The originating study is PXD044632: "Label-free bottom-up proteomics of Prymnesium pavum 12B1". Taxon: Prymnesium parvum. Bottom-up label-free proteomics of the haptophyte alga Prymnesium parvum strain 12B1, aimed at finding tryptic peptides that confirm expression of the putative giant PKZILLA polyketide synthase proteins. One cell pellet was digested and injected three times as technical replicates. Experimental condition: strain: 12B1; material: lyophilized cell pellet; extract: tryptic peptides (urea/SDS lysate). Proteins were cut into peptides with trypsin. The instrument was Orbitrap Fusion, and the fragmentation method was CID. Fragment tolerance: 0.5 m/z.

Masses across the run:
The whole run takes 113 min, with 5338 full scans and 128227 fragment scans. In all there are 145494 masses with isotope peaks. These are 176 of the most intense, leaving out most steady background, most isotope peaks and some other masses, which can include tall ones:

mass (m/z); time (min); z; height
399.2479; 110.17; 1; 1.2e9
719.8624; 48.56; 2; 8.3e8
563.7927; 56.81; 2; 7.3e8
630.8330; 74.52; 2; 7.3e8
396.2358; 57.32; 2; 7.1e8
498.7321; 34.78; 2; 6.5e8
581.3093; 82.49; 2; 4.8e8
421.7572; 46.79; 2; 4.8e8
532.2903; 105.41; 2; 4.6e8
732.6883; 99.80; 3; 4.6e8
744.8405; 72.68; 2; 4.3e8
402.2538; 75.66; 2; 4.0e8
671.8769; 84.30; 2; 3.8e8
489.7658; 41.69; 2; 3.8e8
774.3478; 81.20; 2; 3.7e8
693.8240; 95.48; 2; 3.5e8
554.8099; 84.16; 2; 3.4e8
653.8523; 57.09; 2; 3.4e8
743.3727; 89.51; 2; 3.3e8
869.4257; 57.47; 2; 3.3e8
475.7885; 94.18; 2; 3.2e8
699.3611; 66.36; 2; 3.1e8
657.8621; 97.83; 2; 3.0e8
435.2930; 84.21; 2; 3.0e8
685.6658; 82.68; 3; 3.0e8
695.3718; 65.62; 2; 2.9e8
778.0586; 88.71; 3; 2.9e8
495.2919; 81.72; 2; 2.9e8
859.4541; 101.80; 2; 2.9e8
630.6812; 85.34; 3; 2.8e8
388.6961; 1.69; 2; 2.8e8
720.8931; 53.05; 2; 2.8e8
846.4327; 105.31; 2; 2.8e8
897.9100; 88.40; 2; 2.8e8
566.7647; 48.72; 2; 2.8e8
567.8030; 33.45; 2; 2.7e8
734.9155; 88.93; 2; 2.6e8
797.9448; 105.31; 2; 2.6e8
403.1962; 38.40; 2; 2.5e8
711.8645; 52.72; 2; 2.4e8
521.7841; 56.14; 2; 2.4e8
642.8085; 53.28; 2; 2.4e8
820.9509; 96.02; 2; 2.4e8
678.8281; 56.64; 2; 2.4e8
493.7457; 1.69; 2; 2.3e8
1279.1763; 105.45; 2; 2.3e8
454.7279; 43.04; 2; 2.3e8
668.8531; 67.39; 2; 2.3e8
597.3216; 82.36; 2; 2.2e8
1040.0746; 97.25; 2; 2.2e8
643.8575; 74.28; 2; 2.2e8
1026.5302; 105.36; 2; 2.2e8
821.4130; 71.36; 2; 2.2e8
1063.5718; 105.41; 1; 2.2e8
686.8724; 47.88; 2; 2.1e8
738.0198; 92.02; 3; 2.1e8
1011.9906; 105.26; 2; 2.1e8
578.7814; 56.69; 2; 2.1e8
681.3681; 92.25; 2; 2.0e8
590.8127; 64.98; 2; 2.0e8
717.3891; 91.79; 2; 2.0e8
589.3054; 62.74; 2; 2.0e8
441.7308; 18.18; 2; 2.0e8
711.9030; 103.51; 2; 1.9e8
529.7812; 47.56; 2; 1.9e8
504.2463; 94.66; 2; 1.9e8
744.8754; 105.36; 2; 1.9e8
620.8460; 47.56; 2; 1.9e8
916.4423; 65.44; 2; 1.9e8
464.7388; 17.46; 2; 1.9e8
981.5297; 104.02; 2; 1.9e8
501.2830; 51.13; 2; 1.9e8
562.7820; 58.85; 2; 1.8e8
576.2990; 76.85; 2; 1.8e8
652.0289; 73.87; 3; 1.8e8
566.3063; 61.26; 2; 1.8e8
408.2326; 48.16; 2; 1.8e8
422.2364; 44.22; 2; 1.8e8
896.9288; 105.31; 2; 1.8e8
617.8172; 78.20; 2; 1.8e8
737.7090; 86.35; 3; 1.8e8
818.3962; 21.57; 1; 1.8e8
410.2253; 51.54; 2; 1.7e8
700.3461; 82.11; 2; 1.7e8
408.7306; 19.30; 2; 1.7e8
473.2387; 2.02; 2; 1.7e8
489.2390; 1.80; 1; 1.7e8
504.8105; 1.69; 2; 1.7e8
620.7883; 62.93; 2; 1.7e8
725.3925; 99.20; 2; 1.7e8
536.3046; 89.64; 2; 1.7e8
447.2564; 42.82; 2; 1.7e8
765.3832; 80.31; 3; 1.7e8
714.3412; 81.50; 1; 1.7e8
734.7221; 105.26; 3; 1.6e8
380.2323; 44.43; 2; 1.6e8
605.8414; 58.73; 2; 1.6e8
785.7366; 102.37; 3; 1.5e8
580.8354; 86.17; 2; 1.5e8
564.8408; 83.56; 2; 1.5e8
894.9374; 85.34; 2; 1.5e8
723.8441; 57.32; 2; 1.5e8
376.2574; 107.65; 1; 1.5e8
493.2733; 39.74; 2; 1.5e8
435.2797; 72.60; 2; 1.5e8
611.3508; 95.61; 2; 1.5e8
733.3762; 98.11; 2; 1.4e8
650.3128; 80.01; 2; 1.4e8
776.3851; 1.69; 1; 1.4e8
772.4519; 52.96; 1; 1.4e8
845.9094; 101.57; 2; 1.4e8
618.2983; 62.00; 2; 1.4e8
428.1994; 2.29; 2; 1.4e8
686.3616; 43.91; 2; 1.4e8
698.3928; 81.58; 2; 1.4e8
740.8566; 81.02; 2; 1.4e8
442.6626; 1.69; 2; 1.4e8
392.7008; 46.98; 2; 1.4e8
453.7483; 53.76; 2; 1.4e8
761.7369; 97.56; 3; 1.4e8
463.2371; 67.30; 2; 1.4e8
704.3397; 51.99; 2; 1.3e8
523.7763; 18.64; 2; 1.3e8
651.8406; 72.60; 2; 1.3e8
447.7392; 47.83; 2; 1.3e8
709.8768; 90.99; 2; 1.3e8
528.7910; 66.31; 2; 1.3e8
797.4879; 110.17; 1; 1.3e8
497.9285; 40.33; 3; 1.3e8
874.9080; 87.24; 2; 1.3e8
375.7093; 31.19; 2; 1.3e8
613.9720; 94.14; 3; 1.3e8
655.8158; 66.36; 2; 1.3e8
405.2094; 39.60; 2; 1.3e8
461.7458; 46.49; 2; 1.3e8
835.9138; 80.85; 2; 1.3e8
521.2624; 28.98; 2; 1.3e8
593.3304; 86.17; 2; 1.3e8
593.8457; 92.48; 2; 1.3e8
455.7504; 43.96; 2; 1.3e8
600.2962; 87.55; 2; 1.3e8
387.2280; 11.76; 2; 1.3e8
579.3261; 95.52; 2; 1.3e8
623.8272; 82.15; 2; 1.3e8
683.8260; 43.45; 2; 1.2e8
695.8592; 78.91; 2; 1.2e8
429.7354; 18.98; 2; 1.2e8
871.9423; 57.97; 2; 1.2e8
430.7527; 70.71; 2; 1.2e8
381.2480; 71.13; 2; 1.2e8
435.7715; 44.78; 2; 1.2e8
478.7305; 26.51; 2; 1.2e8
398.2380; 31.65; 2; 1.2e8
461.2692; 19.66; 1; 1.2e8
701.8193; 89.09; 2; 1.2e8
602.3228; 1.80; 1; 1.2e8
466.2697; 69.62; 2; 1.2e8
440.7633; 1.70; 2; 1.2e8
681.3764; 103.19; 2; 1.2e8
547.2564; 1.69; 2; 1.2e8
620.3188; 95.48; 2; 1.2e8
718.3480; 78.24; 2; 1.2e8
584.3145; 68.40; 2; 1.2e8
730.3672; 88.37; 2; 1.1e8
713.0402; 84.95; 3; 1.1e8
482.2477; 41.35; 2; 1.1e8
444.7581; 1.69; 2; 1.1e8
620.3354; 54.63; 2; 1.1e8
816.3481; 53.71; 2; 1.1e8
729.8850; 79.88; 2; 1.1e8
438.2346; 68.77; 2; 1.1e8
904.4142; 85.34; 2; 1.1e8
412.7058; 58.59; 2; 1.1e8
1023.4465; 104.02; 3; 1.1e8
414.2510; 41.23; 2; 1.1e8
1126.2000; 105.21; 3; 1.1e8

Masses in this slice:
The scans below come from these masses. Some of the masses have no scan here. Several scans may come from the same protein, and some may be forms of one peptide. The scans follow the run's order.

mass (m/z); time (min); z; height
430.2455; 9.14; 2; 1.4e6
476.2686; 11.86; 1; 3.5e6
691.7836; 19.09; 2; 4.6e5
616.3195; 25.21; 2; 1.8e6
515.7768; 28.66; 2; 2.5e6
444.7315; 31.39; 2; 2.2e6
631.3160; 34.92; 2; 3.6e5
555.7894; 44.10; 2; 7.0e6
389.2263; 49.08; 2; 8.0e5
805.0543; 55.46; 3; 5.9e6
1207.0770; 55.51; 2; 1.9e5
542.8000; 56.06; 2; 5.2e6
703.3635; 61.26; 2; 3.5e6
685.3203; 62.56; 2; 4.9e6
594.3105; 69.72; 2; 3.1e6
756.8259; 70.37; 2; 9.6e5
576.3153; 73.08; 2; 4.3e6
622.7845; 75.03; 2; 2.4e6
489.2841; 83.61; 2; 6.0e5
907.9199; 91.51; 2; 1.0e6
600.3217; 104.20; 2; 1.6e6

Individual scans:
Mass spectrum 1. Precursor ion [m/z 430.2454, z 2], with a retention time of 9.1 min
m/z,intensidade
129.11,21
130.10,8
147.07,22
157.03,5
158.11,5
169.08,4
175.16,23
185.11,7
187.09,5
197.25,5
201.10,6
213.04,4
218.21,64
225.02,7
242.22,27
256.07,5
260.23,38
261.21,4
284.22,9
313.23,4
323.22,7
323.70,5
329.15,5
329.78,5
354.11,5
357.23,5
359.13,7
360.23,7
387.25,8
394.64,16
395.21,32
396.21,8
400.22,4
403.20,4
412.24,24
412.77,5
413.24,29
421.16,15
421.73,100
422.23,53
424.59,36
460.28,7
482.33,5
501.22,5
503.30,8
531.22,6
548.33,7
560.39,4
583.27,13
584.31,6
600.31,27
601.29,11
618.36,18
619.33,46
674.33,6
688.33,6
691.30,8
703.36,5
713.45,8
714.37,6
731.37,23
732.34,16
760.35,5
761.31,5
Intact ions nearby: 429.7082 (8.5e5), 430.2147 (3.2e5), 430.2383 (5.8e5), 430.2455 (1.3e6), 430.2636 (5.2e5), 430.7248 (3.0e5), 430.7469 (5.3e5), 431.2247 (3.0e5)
Labelled peaks: 147.07 is y1 +K, 260.23 is y2 +I, 503.30 is y4 +NE, 618.36 is y5 +D, 731.37 is y6 +I, 242.22 is b2 +KI, 357.23 is b3 +D, 600.31 is b5 +NE, 129.11 is y1-H2O, 583.27 is b5-NH3, 329.15 is a3, 421.73 is p-H2O(2+), 422.23 is p-NH3(2+), 584.31 is b5-NH3+i
Likeliest peptide: KIDNEIK, more likely than not

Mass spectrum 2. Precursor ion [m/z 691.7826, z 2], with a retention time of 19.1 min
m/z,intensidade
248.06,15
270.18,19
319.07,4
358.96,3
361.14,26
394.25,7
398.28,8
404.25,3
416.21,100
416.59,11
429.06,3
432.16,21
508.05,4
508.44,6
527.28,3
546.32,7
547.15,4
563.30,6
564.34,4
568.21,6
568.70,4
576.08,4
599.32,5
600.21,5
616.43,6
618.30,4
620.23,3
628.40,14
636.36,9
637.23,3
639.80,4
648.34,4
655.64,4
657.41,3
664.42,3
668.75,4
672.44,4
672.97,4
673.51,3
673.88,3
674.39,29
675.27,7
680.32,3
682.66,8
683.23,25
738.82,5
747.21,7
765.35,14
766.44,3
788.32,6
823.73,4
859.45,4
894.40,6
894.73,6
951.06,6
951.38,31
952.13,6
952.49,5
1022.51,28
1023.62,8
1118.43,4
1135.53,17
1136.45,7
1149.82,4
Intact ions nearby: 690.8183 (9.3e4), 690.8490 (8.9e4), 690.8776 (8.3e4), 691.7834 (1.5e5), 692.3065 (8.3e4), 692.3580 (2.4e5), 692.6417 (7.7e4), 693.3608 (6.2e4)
Labelled peaks: 394.25 is y3 +C[Carbamidomethyl]SK, 636.36 is y5 +QN, 765.35 is y6 +E, 894.40 is y7 +E, 951.38 is y8 +G, 1022.51 is y9 +A, 1135.53 is y10 +L, 648.34 is y11(2+) +C[Carbamidomethyl], 248.06 is b2 +SC[Carbamidomethyl], 361.14 is b3 +L, 432.16 is b4 +A, 404.25 is a4, 637.23 is y5+i, 766.44 is y6+i, 1023.62 is y9+i, 1136.45 is y10+i
Likeliest peptide: SC[Carbamidomethyl]LAGEEQNC[Carbamidomethyl]SK, almost certain

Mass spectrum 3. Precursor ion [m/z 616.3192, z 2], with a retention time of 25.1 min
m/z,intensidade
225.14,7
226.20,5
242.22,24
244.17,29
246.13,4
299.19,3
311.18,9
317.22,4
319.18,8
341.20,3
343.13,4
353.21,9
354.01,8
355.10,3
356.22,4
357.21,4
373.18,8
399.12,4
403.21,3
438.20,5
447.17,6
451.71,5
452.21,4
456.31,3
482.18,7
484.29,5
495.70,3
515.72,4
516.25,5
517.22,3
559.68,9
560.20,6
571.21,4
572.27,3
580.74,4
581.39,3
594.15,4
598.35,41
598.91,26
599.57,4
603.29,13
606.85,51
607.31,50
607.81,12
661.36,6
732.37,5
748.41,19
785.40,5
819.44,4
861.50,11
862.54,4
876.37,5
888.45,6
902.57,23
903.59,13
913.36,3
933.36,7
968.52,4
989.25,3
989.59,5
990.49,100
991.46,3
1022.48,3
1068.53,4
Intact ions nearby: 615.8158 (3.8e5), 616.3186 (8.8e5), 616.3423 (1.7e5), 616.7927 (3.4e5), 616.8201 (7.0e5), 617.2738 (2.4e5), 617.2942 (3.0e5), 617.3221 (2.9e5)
Labelled peaks: 319.18 is y3 +SGR, 447.17 is y4 +Q, 661.36 is y6 +TL, 748.41 is y7 +S, 819.44 is y8 +A, 876.37 is y9 +G, 990.49 is y11 +GG, 495.70 is y11(2+), 559.68 is y12(2+) +Q, 242.22 is b2 +IQ, 299.19 is b3 +G, 356.22 is b4 +G, 484.29 is b6 +GA, 571.21 is b7 +S, 785.40 is b9 +TL, 225.14 is b2-NH3, 606.85 is p-H2O(2+), 991.46 is y11+i
Likeliest peptide: IQGGGASTLQSGR, almost certain

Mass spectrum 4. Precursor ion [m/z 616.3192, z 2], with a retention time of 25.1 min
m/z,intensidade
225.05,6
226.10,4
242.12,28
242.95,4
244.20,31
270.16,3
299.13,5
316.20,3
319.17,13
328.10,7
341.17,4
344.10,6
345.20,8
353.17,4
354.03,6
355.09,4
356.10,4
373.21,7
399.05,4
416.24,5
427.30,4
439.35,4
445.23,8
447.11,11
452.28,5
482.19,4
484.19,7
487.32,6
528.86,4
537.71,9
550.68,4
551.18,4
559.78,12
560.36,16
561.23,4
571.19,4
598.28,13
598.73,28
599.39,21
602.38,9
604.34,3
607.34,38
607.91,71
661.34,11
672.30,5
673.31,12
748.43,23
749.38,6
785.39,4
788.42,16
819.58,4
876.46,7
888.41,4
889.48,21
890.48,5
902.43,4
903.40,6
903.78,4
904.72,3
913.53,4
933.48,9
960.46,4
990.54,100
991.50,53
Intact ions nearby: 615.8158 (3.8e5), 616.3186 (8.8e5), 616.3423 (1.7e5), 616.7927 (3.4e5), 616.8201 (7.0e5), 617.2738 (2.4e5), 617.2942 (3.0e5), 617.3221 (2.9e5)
Same precursor as scan 3 and at about the same time. The peaks in common include scan 3's y3, y4, y6, y7, y8, y9, y11 and y12(2+).
Labelled peaks: 319.17 is y3 +SGR, 447.11 is y4 +Q, 560.36 is y5 +L, 661.34 is y6 +T, 748.43 is y7 +S, 819.58 is y8 +A, 876.46 is y9 +G, 933.48 is y10 +G, 990.54 is y11 +G, 559.78 is y12(2+) +Q, 242.12 is b2 +IQ, 299.13 is b3 +G, 356.10 is b4 +G, 484.19 is b6 +GA, 571.19 is b7 +S, 672.30 is b8 +T, 785.39 is b9 +L, 913.53 is b10 +Q, 225.05 is b2-NH3, 328.10 is a4, 607.34 is p-H2O(2+), 561.23 is y5+i, 749.38 is y7+i, 991.50 is y11+i
Likeliest peptide: IQGGGASTLQSGR, almost certain

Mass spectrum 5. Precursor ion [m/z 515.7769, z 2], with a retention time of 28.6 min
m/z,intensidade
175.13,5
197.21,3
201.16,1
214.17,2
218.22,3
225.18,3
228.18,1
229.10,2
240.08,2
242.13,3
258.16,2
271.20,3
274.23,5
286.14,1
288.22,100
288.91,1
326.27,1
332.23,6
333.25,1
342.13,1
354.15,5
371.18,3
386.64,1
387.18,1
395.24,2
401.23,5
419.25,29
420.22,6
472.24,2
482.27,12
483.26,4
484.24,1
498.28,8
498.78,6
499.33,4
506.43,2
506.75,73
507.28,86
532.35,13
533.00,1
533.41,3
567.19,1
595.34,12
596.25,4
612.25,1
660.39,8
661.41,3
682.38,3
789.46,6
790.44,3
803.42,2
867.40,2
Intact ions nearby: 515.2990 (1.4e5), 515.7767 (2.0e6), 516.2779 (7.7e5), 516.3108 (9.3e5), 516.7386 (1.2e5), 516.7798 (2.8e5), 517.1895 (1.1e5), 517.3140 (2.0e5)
Labelled peaks: 218.22 is y2 +AK, 332.23 is y3 +N, 419.25 is y4 +S, 532.35 is y5 +L, 660.39 is y6 +Q, 789.46 is y7 +E, 242.13 is b2 +QL, 371.18 is b3 +E, 499.33 is b4 +Q, 401.23 is y4-H2O, 225.18 is b2-NH3, 354.15 is b3-NH3, 482.27 is b4-NH3, 595.34 is b5-NH3, 682.38 is b6-NH3, 506.75 is p-H2O(2+), 420.22 is y4+i, 483.26 is b4-NH3+i, 596.25 is b5-NH3+i, 661.41 is y6+i, 790.44 is y7+i
Likeliest peptide: QLEQLSNAK, almost certain

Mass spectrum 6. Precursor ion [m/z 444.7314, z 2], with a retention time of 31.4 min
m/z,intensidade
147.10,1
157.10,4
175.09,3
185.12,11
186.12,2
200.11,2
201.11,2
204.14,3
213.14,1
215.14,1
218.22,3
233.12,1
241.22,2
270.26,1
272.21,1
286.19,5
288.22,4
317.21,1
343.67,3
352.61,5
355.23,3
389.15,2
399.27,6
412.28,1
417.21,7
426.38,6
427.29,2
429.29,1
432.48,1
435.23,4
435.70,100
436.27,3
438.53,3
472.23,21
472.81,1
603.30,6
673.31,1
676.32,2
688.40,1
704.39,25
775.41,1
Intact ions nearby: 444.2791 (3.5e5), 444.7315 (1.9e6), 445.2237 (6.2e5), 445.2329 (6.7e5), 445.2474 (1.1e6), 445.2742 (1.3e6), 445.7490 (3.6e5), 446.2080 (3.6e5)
Labelled peaks: 175.09 is y1 +R, 472.23 is y4 +PAE, 603.30 is y5 +M, 704.39 is y6 +T, 352.61 is y6(2+), 185.12 is b2 +LA, 417.21 is b4 +TM, 343.67 is y6-H2O(2+), 399.27 is b4-H2O, 435.70 is p-H2O(2+)
Likeliest peptide: LATMPAER, more likely than not

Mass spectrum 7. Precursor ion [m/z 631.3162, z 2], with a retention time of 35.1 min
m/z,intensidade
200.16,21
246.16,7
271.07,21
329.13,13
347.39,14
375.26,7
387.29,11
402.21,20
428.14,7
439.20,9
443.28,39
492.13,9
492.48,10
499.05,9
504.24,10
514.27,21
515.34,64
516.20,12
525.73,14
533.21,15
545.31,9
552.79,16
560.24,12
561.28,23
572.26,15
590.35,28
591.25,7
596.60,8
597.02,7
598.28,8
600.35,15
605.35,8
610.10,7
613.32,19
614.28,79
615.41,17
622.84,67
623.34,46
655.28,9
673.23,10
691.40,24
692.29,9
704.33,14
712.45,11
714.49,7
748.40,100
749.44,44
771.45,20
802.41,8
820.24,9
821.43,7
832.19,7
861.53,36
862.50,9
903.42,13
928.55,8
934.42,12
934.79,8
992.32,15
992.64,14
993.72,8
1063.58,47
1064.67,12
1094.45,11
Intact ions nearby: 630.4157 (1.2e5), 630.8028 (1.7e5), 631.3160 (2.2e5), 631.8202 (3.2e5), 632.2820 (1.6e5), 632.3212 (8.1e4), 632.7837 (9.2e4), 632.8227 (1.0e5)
Labelled peaks: no ion series assigned
Likeliest peptide: no reliable match

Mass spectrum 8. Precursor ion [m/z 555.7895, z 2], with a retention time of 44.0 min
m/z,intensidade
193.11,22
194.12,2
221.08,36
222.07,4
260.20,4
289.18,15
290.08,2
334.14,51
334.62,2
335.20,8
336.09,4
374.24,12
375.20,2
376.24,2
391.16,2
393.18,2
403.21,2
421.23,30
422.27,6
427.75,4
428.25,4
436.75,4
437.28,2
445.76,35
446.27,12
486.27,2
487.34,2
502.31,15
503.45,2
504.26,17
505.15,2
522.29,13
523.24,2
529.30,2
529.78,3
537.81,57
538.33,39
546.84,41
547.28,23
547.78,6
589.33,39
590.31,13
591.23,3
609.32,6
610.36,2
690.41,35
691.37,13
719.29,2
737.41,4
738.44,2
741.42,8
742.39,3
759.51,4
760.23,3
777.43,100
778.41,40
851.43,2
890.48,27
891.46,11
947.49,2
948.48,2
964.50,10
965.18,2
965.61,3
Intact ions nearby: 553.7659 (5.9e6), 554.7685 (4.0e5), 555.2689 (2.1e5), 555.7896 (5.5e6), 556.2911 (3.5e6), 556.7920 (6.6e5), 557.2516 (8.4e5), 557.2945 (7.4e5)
Labelled peaks: no ion series assigned
Likeliest peptide: unassigned

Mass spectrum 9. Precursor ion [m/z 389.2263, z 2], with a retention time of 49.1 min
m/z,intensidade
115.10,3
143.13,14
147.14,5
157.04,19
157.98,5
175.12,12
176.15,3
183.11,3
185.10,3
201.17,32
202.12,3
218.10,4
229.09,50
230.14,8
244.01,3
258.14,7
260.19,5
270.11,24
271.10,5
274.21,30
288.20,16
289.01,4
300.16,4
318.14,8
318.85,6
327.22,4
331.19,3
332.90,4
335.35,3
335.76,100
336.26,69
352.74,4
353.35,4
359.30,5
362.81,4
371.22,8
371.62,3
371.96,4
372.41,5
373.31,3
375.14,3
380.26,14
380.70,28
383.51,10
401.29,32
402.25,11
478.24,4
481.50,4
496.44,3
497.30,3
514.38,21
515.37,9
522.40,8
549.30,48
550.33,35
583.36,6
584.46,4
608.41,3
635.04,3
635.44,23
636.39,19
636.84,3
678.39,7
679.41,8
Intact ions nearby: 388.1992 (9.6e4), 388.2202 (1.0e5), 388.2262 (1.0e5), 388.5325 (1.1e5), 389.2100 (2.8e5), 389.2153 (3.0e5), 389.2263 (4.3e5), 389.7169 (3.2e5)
Labelled peaks: 147.14 is y1 +K, 260.19 is y2 +L, 478.24 is y4 +AF, 549.30 is y5 +A, 678.39 is y6 +E, 229.09 is b2 +VE, 300.16 is b3 +A, 371.22 is b4 +A, 201.17 is a2, 380.26 is p-H2O(2+)
Likeliest peptide: VEAAFLK, almost certain

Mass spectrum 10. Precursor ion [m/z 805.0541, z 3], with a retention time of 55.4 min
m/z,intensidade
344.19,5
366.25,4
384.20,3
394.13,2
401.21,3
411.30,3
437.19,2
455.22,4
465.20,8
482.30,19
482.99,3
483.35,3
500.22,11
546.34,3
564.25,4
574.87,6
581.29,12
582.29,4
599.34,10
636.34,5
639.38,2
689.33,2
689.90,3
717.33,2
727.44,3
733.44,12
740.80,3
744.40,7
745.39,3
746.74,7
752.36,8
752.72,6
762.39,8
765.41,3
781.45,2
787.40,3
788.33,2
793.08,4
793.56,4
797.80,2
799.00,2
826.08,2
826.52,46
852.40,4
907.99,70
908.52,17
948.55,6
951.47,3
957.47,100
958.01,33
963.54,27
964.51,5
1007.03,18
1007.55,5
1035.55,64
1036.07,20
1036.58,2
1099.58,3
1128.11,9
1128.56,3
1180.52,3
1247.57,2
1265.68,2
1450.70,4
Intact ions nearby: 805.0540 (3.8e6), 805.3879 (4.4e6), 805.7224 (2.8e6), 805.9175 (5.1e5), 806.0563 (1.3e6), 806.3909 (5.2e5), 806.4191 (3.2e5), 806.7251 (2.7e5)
Labelled peaks: 636.34 is y6, 765.41 is y7 +E, 963.54 is y9 +PT, 546.34 is y10(2+) +K, 574.87 is y11(2+) +G, 689.90 is y13(2+) +TE, 826.52 is y16(2+) +GES, 907.99 is y17(2+) +Y, 957.47 is y18(2+) +V, 1007.03 is y19(2+) +V, 1099.58 is y21(2+) +QG, 1128.11 is y22(2+) +G, 752.36 is y22(3+), 344.19 is b4, 401.21 is b5 +G, 500.22 is b6 +V, 599.34 is b7 +V, 762.39 is b8 +Y, 1265.68 is b13, 1450.70 is b15 +GK, 384.20 is b5-NH3, 581.29 is b7-H2O, 744.40 is b8-H2O, 482.30 is b6-H2O or y9(2+), 733.44 is y14(2+) or y21(3+), 1035.55 is b11 or y20(2+), 964.51 is y9+i
Likeliest peptide: ASGQGVVYGESTEGKPTEGGYIAR, almost certain

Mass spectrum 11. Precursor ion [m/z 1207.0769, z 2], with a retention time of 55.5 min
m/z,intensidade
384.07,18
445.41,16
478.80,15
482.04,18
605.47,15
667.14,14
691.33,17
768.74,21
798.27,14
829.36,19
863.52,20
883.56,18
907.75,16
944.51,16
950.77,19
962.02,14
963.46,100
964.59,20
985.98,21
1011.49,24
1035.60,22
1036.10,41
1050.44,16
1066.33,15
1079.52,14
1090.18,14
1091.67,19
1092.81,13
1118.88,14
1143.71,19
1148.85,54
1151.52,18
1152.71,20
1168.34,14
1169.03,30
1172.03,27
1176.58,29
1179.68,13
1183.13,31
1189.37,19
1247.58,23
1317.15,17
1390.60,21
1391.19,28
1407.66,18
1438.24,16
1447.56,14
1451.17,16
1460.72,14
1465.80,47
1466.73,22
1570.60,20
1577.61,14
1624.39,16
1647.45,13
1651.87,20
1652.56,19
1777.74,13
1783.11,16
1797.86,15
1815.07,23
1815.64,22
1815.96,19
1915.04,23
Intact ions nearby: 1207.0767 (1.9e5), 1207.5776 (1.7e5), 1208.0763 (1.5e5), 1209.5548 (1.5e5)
Labelled peaks: 963.46 is y9, 1091.67 is y10 +K, 1148.85 is y11 +G, 1465.80 is y14 +STE, 798.27 is y15(2+) +E, 1651.87 is y16 +G, 1815.07 is y17 +Y, 1035.60 is b11, 1777.74 is b18, 1797.86 is y17-NH3, 384.07 is b5-NH3, 1247.58 is b13-H2O, 964.59 is y9+i, 1092.81 is y10+i, 1466.73 is y14+i
Likeliest peptide: ASGQGVVYGESTEGKPTEGGYIAR, highly likely

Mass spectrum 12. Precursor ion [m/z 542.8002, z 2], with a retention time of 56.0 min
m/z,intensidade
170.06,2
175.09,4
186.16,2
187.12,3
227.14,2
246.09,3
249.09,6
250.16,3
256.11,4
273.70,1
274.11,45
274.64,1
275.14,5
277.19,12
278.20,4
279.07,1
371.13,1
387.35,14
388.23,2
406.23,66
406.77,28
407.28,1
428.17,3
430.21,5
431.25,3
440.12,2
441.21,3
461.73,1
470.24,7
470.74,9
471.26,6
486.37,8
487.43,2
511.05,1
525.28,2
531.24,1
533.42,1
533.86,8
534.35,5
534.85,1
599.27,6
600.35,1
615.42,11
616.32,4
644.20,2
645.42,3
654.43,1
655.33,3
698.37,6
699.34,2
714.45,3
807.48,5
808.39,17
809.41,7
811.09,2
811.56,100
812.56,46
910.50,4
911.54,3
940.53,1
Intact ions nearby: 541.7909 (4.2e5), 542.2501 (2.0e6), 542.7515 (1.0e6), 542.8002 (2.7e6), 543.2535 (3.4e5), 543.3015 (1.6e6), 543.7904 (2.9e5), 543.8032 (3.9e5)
Labelled peaks: 175.09 is y1 +R, 387.35 is y3 +IV, 486.37 is y4 +V, 615.42 is y5 +E, 714.45 is y6 +V, 811.56 is y7 +P, 406.23 is y7(2+), 470.74 is y8(2+) +E, 274.11 is b3 +SGE, 470.24 is b5 +PV, 599.27 is b6 +E, 698.37 is b7 +V, 910.50 is b9 +IV, 246.09 is a3, 533.86 is p-H2O(2+), 388.23 is y3+i, 487.43 is y4+i, 600.35 is b6+i, 616.32 is y5+i, 699.34 is b7+i, 812.56 is y7+i, 911.54 is b9+i
Likeliest peptide: SGEPVEVIVR, almost certain

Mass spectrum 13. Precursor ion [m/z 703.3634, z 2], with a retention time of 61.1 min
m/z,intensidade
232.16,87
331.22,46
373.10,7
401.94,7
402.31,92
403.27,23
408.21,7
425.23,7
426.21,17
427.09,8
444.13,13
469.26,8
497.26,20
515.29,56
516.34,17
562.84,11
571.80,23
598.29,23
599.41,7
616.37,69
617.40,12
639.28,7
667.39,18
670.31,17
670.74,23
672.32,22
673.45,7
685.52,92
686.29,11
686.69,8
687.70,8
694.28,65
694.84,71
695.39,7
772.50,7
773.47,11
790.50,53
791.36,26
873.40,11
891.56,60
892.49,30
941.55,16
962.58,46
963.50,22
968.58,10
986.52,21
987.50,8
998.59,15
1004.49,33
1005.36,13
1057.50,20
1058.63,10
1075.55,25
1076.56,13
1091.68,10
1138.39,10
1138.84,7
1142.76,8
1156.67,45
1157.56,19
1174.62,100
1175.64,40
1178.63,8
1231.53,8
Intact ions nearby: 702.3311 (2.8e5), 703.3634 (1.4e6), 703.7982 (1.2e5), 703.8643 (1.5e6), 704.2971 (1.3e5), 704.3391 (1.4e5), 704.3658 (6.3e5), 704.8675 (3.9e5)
Labelled peaks: 232.16 is y2 +GR, 331.22 is y3 +V, 402.31 is y4 +A, 790.50 is y8, 891.56 is y9 +T, 962.58 is y10 +A, 1091.68 is y11 +E, 1178.63 is y12 +S, 444.13 is b5, 1004.49 is b11, 1075.55 is b12 +A, 1174.62 is b13 +V, 1231.53 is b14 +G, 773.47 is y8-NH3, 426.21 is b5-H2O, 497.26 is b6-H2O, 598.29 is b7-H2O, 873.40 is b10-H2O, 986.52 is b11-H2O, 1057.50 is b12-H2O, 1156.67 is b13-H2O, 515.29 is b6 or y5, 616.37 is y6 or b7, 694.84 is p-H2O(2+), 403.27 is y4+i, 791.36 is y8+i, 892.49 is y9+i, 963.50 is y10+i, 987.50 is b11-H2O+i, 1005.36 is b11+i, 1058.63 is b12-H2O+i, 1076.56 is b12+i, 1157.56 is b13-H2O+i, 1175.64 is b13+i
Likeliest peptide: GGLSEATSSTLAVGR, almost certain

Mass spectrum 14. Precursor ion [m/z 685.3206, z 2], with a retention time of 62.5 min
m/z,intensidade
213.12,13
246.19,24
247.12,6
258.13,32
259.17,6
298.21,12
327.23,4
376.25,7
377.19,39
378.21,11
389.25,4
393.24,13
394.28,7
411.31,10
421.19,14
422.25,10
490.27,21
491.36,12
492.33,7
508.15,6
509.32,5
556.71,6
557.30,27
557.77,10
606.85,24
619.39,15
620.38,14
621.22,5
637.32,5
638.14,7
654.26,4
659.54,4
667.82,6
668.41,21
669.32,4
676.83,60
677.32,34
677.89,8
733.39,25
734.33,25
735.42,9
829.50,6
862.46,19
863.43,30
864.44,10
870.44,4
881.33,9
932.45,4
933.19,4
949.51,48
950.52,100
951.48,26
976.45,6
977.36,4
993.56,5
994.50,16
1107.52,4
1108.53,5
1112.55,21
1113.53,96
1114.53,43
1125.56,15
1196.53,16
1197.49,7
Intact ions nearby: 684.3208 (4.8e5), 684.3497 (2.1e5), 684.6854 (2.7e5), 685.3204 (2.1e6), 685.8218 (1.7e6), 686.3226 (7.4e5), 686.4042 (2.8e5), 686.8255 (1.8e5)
Labelled peaks: 246.19 is y2 +AR, 377.19 is y3 +M, 619.39 is y5 +EL, 862.46 is y7 +EN, 949.51 is y8 +S, 1112.55 is y9 +Y, 556.71 is y9(2+), 258.13 is b3 +TGV, 421.19 is b4 +Y, 508.15 is b5 +S, 637.32 is b6 +E, 993.56 is b9 +NEL, 932.45 is y8-NH3, 734.33 is b7-NH3, 863.43 is b8-NH3, 976.45 is b9-NH3, 1107.52 is b10-NH3, 393.24 is a4, 490.27 is y4 or b5-H2O, 733.39 is y6 or b7-H2O, 378.21 is y3+i, 735.42 is b7-NH3+i, 864.44 is b8-NH3+i, 977.36 is b9-NH3+i
Likeliest peptide: TGVYSENELMAR, almost certain

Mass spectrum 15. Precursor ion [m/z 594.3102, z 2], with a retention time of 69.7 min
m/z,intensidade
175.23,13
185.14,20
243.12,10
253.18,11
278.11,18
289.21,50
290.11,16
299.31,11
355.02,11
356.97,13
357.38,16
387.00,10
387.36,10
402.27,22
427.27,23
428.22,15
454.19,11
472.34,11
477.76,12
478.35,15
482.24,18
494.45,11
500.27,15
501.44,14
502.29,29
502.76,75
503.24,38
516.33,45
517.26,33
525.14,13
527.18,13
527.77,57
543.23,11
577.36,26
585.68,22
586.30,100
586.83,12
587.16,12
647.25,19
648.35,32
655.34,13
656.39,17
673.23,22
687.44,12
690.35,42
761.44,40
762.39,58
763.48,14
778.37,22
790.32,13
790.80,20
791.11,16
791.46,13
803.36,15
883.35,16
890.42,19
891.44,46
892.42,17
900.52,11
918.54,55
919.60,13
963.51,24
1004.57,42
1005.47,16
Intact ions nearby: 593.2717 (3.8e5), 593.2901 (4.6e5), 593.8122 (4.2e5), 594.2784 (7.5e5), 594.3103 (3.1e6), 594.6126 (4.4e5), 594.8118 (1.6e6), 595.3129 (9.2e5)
Labelled peaks: 175.23 is y1 +R, 289.21 is y2 +N, 402.27 is y3 +I, 516.33 is y4 +N, 647.25 is y5 +M, 761.44 is y6 +N, 890.42 is y7 +E, 502.29 is y8(2+) +L, 185.14 is b2 +LA, 427.27 is b4 +LE, 655.34 is b6-NH3, 586.30 is p-NH3(2+)
Likeliest peptide: LALENMNINR, almost certain

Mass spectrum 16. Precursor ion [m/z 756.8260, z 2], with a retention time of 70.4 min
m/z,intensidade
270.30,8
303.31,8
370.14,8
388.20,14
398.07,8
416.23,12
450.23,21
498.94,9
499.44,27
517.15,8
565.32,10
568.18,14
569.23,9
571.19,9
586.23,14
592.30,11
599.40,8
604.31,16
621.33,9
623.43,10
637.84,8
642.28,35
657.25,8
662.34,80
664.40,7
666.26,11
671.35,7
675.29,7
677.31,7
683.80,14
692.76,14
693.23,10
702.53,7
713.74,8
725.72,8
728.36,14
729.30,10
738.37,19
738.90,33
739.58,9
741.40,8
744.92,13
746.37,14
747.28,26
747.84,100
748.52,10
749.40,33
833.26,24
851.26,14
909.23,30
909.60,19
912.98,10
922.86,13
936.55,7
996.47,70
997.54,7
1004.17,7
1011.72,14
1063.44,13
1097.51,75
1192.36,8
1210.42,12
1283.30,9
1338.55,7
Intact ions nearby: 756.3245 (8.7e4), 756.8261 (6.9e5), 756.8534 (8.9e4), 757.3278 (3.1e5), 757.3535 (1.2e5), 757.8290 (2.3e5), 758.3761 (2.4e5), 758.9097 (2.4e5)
Labelled peaks: 303.31 is y3 +GAR, 450.23 is y4 +F, 565.32 is y5 +D, 662.34 is y6 +P, 749.40 is y7 +S, 996.47 is y9 +SC[Carbamidomethyl], 498.94 is y9(2+), 1097.51 is y10 +T, 642.28 is y11(2+) +W, 692.76 is y12(2+) +T, 728.36 is y13(2+) +A, 416.23 is b4, 517.15 is b5 +T, 604.31 is b6 +S, 851.26 is b8 +C[Carbamidomethyl]S, 1063.44 is b10 +PD, 1210.42 is b11 +F, 1338.55 is b13 +GA, 586.23 is b6-H2O, 746.37 is b7-H2O, 833.26 is b8-H2O, 1192.36 is b11-H2O, 388.20 is a4, 747.84 is p-H2O(2+), 997.54 is y9+i
Likeliest peptide: GATWTSC[Carbamidomethyl]SPDFGAR, almost certain

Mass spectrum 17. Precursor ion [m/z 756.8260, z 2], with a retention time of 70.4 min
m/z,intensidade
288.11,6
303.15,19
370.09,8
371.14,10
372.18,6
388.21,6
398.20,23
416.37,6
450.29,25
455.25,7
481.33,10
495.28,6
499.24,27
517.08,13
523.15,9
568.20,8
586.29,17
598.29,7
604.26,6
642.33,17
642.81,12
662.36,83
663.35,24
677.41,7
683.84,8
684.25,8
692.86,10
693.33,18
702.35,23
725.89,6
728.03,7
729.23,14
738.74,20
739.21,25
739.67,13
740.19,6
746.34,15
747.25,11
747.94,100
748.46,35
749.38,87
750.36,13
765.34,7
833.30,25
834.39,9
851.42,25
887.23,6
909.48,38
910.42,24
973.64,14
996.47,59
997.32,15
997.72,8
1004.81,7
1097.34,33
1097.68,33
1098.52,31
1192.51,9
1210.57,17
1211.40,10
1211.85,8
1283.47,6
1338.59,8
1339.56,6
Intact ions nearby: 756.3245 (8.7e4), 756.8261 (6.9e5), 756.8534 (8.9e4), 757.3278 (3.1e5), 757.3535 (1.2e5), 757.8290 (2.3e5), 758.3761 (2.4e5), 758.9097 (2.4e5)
Same precursor as scan 16 and at about the same time. Shared peaks include that scan's y3, y4, y6, y7, y9, y10, y11(2+) and y12(2+).
Labelled peaks: 303.15 is y3 +GAR, 450.29 is y4 +F, 662.36 is y6 +PD, 749.38 is y7 +S, 909.48 is y8 +C[Carbamidomethyl], 455.25 is y8(2+), 996.47 is y9 +S, 1097.34 is y10 +T, 1283.47 is y11 +W, 642.33 is y11(2+), 692.86 is y12(2+) +T, 416.37 is b4, 604.26 is b6 +TS, 851.42 is b8 +C[Carbamidomethyl]S, 1210.57 is b11 +PDF, 1338.59 is b13 +GA, 683.84 is y12-H2O(2+), 398.20 is b4-H2O, 499.24 is b5-H2O, 586.29 is b6-H2O, 746.34 is b7-H2O, 833.30 is b8-H2O, 1192.51 is b11-H2O, 388.21 is a4, 747.94 is p-H2O(2+), 663.35 is y6+i, 750.36 is y7+i, 834.39 is b8-H2O+i, 910.42 is y8+i, 997.32 is y9+i, 1211.40 is b11+i, 1339.56 is b13+i
Likeliest peptide: GATWTSC[Carbamidomethyl]SPDFGAR, almost certain

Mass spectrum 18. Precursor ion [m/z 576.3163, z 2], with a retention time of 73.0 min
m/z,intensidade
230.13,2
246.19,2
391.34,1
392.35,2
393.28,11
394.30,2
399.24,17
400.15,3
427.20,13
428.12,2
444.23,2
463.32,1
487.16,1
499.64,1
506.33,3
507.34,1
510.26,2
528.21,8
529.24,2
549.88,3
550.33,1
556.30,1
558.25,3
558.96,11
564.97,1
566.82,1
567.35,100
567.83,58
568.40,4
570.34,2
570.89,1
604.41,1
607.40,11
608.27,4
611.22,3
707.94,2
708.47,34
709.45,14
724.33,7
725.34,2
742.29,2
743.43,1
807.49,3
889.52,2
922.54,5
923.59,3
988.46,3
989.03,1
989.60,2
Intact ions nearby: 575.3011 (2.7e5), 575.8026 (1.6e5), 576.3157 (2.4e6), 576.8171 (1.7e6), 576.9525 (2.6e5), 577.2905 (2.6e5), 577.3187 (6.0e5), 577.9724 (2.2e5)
Labelled peaks: 246.19 is y2 +VK, 393.28 is y3 +F, 506.33 is y4 +I, 607.40 is y5 +T, 708.47 is y6 +T, 807.49 is y7 +V, 922.54 is y8 +D, 230.13 is b2 +QT, 444.23 is b4 +DV, 427.20 is b4-NH3, 528.21 is b5-NH3, 889.52 is b8-NH3, 988.46 is b9-NH3, 567.35 is p-H2O(2+), 394.30 is y3+i, 428.12 is b4-NH3+i, 507.34 is y4+i, 529.24 is b5-NH3+i, 608.27 is y5+i, 709.45 is y6+i, 923.59 is y8+i
Likeliest peptide: QTDVTTIFVK, almost certain

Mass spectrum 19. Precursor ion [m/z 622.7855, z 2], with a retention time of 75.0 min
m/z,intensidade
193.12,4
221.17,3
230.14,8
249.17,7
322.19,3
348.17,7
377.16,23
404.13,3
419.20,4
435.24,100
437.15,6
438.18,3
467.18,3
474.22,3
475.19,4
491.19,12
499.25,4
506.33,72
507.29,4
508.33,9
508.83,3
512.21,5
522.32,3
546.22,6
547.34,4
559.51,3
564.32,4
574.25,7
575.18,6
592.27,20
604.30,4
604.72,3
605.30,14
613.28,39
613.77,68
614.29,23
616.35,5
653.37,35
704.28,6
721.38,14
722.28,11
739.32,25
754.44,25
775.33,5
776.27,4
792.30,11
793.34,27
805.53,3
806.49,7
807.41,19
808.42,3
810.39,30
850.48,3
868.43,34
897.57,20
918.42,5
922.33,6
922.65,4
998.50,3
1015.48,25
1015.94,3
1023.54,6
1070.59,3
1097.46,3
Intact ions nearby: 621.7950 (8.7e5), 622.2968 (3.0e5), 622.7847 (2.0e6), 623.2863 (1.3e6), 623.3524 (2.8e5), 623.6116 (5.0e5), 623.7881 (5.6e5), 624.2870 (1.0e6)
Labelled peaks: 435.24 is y3 +PYR, 506.33 is y4 +A, 653.37 is y5 +F, 754.44 is y6 +T, 868.43 is y7 +N, 1015.48 is y8 +F, 508.33 is y8(2+), 230.14 is b2 +ND, 377.16 is b3 +F, 491.19 is b4 +N, 592.27 is b5 +T, 739.32 is b6 +F, 810.39 is b7 +A, 1070.59 is b9 +PY, 850.48 is y7-H2O, 998.50 is y8-NH3, 474.22 is b4-NH3, 574.25 is b5-H2O, 721.38 is b6-H2O, 792.30 is b7-H2O, 793.34 is b7-NH3, 613.77 is p-H2O(2+), 507.29 is y4+i
Likeliest peptide: NDFNTFAPYR, almost certain

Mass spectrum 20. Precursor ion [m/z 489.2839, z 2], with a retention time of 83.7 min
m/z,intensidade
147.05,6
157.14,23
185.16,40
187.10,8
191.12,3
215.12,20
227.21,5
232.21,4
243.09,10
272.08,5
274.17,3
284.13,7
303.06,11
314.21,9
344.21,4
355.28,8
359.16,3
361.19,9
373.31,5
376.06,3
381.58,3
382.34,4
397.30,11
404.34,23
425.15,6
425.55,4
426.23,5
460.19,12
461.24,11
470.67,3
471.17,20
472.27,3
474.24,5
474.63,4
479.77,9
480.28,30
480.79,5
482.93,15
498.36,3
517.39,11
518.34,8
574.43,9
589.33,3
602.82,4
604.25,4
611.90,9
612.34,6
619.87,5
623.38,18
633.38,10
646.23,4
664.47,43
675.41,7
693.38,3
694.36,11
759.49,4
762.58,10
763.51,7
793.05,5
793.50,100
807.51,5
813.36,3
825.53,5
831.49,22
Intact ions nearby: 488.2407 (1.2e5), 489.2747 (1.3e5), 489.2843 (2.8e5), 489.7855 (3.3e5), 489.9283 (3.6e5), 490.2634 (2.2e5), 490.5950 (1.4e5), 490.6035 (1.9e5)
Labelled peaks: 404.34 is y4, 517.39 is y5 +L, 664.47 is y6 +F, 793.50 is y7 +E, 397.30 is y7(2+), 185.16 is b2 +AL, 314.21 is b3 +E, 574.43 is b5 +FL, 675.41 is b6 +T, 831.49 is b8 +GV, 157.14 is a2, 480.28 is p-H2O(2+)
Likeliest peptide: ALEFLTGVK, almost certain

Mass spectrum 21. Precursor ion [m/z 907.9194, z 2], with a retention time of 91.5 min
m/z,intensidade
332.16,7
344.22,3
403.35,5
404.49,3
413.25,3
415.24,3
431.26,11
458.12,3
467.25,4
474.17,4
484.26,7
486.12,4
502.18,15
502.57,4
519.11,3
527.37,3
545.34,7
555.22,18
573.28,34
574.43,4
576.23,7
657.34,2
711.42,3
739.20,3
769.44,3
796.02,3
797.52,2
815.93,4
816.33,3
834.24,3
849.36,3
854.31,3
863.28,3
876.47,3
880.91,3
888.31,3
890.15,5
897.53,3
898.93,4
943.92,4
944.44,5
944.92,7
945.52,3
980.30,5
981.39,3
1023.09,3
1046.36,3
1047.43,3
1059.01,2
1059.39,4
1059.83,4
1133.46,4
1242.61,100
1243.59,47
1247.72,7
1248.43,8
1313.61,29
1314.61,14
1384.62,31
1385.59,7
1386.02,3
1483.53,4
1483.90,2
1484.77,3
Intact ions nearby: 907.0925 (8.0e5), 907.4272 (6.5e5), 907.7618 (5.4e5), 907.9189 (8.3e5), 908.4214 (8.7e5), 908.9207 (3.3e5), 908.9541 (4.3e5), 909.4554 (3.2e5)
Labelled peaks: 519.11 is y5, 576.23 is y6 +G, 739.20 is y7 +Y, 1046.36 is y9 +C[Carbamidomethyl]F, 1242.61 is y11 +PV, 1313.61 is y12 +A, 657.34 is y12(2+), 1384.62 is y13 +A, 815.93 is y15(2+) +FV, 332.16 is b3 +SPF, 431.26 is b4 +V, 573.28 is b6 +AA, 769.44 is b8 +PV, 413.25 is b4-H2O, 484.26 is b5-H2O, 555.22 is b6-H2O, 545.34 is a6, 502.18 is b5 or y5-NH3, 898.93 is p-H2O(2+), 574.43 is b6+i, 1243.59 is y11+i, 1314.61 is y12+i, 1385.59 is y13+i
Likeliest peptide: SPFVAAPVC[Carbamidomethyl]FYGDDAAK, almost certain

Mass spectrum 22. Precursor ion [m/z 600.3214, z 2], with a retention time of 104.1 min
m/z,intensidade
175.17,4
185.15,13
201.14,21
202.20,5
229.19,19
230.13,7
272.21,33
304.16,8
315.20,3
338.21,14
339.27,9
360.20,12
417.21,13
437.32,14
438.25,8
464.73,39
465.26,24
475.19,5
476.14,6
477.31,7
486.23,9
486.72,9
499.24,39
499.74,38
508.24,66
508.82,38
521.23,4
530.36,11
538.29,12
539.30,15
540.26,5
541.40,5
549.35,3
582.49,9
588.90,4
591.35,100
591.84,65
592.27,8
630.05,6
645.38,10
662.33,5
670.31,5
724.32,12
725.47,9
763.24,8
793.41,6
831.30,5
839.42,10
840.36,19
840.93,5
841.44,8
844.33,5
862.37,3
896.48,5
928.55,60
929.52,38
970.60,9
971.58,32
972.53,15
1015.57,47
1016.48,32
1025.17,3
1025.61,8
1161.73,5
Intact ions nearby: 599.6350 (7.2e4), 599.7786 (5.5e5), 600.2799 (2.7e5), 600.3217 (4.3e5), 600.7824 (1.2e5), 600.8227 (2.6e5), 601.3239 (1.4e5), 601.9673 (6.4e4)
Labelled peaks: 175.17 is y1 +R, 304.16 is y2 +E, 417.21 is y3 +I, 530.36 is y4 +L, 645.38 is y5 +D, 928.55 is y7 +PW, 464.73 is y7(2+), 1015.57 is y8 +S, 508.24 is y8(2+), 185.15 is b2 +LA, 272.21 is b3 +S, 670.31 is b6 +PWD, 896.48 is b8 +LI, 1025.61 is b9 +E, 591.35 is p-H2O(2+), 929.52 is y7+i, 1016.48 is y8+i
Likeliest peptide: LASPWDLIER, almost certain

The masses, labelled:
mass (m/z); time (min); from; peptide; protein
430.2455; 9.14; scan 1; KIDNEIK (uncertain); Charged multivesicular body protein 4b (A0AB34JPN0), if the peptide is right
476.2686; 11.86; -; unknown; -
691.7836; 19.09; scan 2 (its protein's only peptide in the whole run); SC[Carbamidomethyl]LAGEEQNC[Carbamidomethyl]SK; Enoyl reductase (ER) domain-containing protein (A0AB34JMV3) (rests on one peptide)
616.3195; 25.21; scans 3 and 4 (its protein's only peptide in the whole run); IQGGGASTLQSGR; Pentapeptide repeat-containing protein (A0AB34JKX8) (rests on one peptide)
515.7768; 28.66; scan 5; QLEQLSNAK; Charged multivesicular body protein 4b (A0AB34JPN0)
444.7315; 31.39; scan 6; LATMPAER (uncertain); MSP domain-containing protein (A0AB34IKE5), if the peptide is right
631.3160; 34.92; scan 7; unknown; -
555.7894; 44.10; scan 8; unknown; -
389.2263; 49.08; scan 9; VEAAFLK; BSD domain-containing protein (A0AB34JWF8)
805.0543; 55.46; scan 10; ASGQGVVYGESTEGKPTEGGYIAR; MSP domain-containing protein (A0AB34IKE5)
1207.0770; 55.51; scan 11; ASGQGVVYGESTEGKPTEGGYIAR; MSP domain-containing protein (A0AB34IKE5)
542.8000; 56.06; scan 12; SGEPVEVIVR; MSP domain-containing protein (A0AB34IKE5)
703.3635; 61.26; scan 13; GGLSEATSSTLAVGR; MSP domain-containing protein (A0AB34IKE5)
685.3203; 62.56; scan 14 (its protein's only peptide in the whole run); TGVYSENELMAR; Sugar phosphate transporter domain-containing protein (A0AB34JFM8) (rests on one peptide)
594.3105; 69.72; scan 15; LALENMNINR; Charged multivesicular body protein 4b (A0AB34JPN0)
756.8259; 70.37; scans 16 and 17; GATWTSC[Carbamidomethyl]SPDFGAR; Acetoacetate--CoA ligase (A0AB34IV47)
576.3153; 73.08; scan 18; QTDVTTIFVK; MSP domain-containing protein (A0AB34IKE5)
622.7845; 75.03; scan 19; NDFNTFAPYR; MSP domain-containing protein (A0AB34IKE5)
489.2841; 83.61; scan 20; ALEFLTGVK; BSD domain-containing protein (A0AB34JWF8)
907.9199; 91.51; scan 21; SPFVAAPVC[Carbamidomethyl]FYGDDAAK; Acetoacetate--CoA ligase (A0AB34IV47)
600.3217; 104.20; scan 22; LASPWDLIER; Acetoacetate--CoA ligase (A0AB34IV47)

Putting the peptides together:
- Scans 5 and 15: 2 peptides of Charged multivesicular body protein 4b (AB1Y20_017646, A0AB34JPN0). These scans cover residues 84-92 and 100-109 of its 241 residues. Scan 1 may belong here too.
- Scans 9 and 20: 2 peptides of BSD domain-containing protein (AB1Y20_019622, A0AB34JWF8). These scans cover residues 385-391 and 438-446 of its 562 residues.
- Scans 10, 11, 12, 13, 18 and 19: 5 peptides of MSP domain-containing protein (AB1Y20_013038, A0AB34IKE5). These scans cover residues 102-116, 182-205, 270-289 and 313-322 of its 353 residues. Scan 6 may belong here too.
- Scans 16, 17, 21 and 22: 3 peptides of Acetoacetate--CoA ligase (AB1Y20_007478, A0AB34IV47). These scans cover residues 209-222, 393-402 and 519-535 of its 709 residues.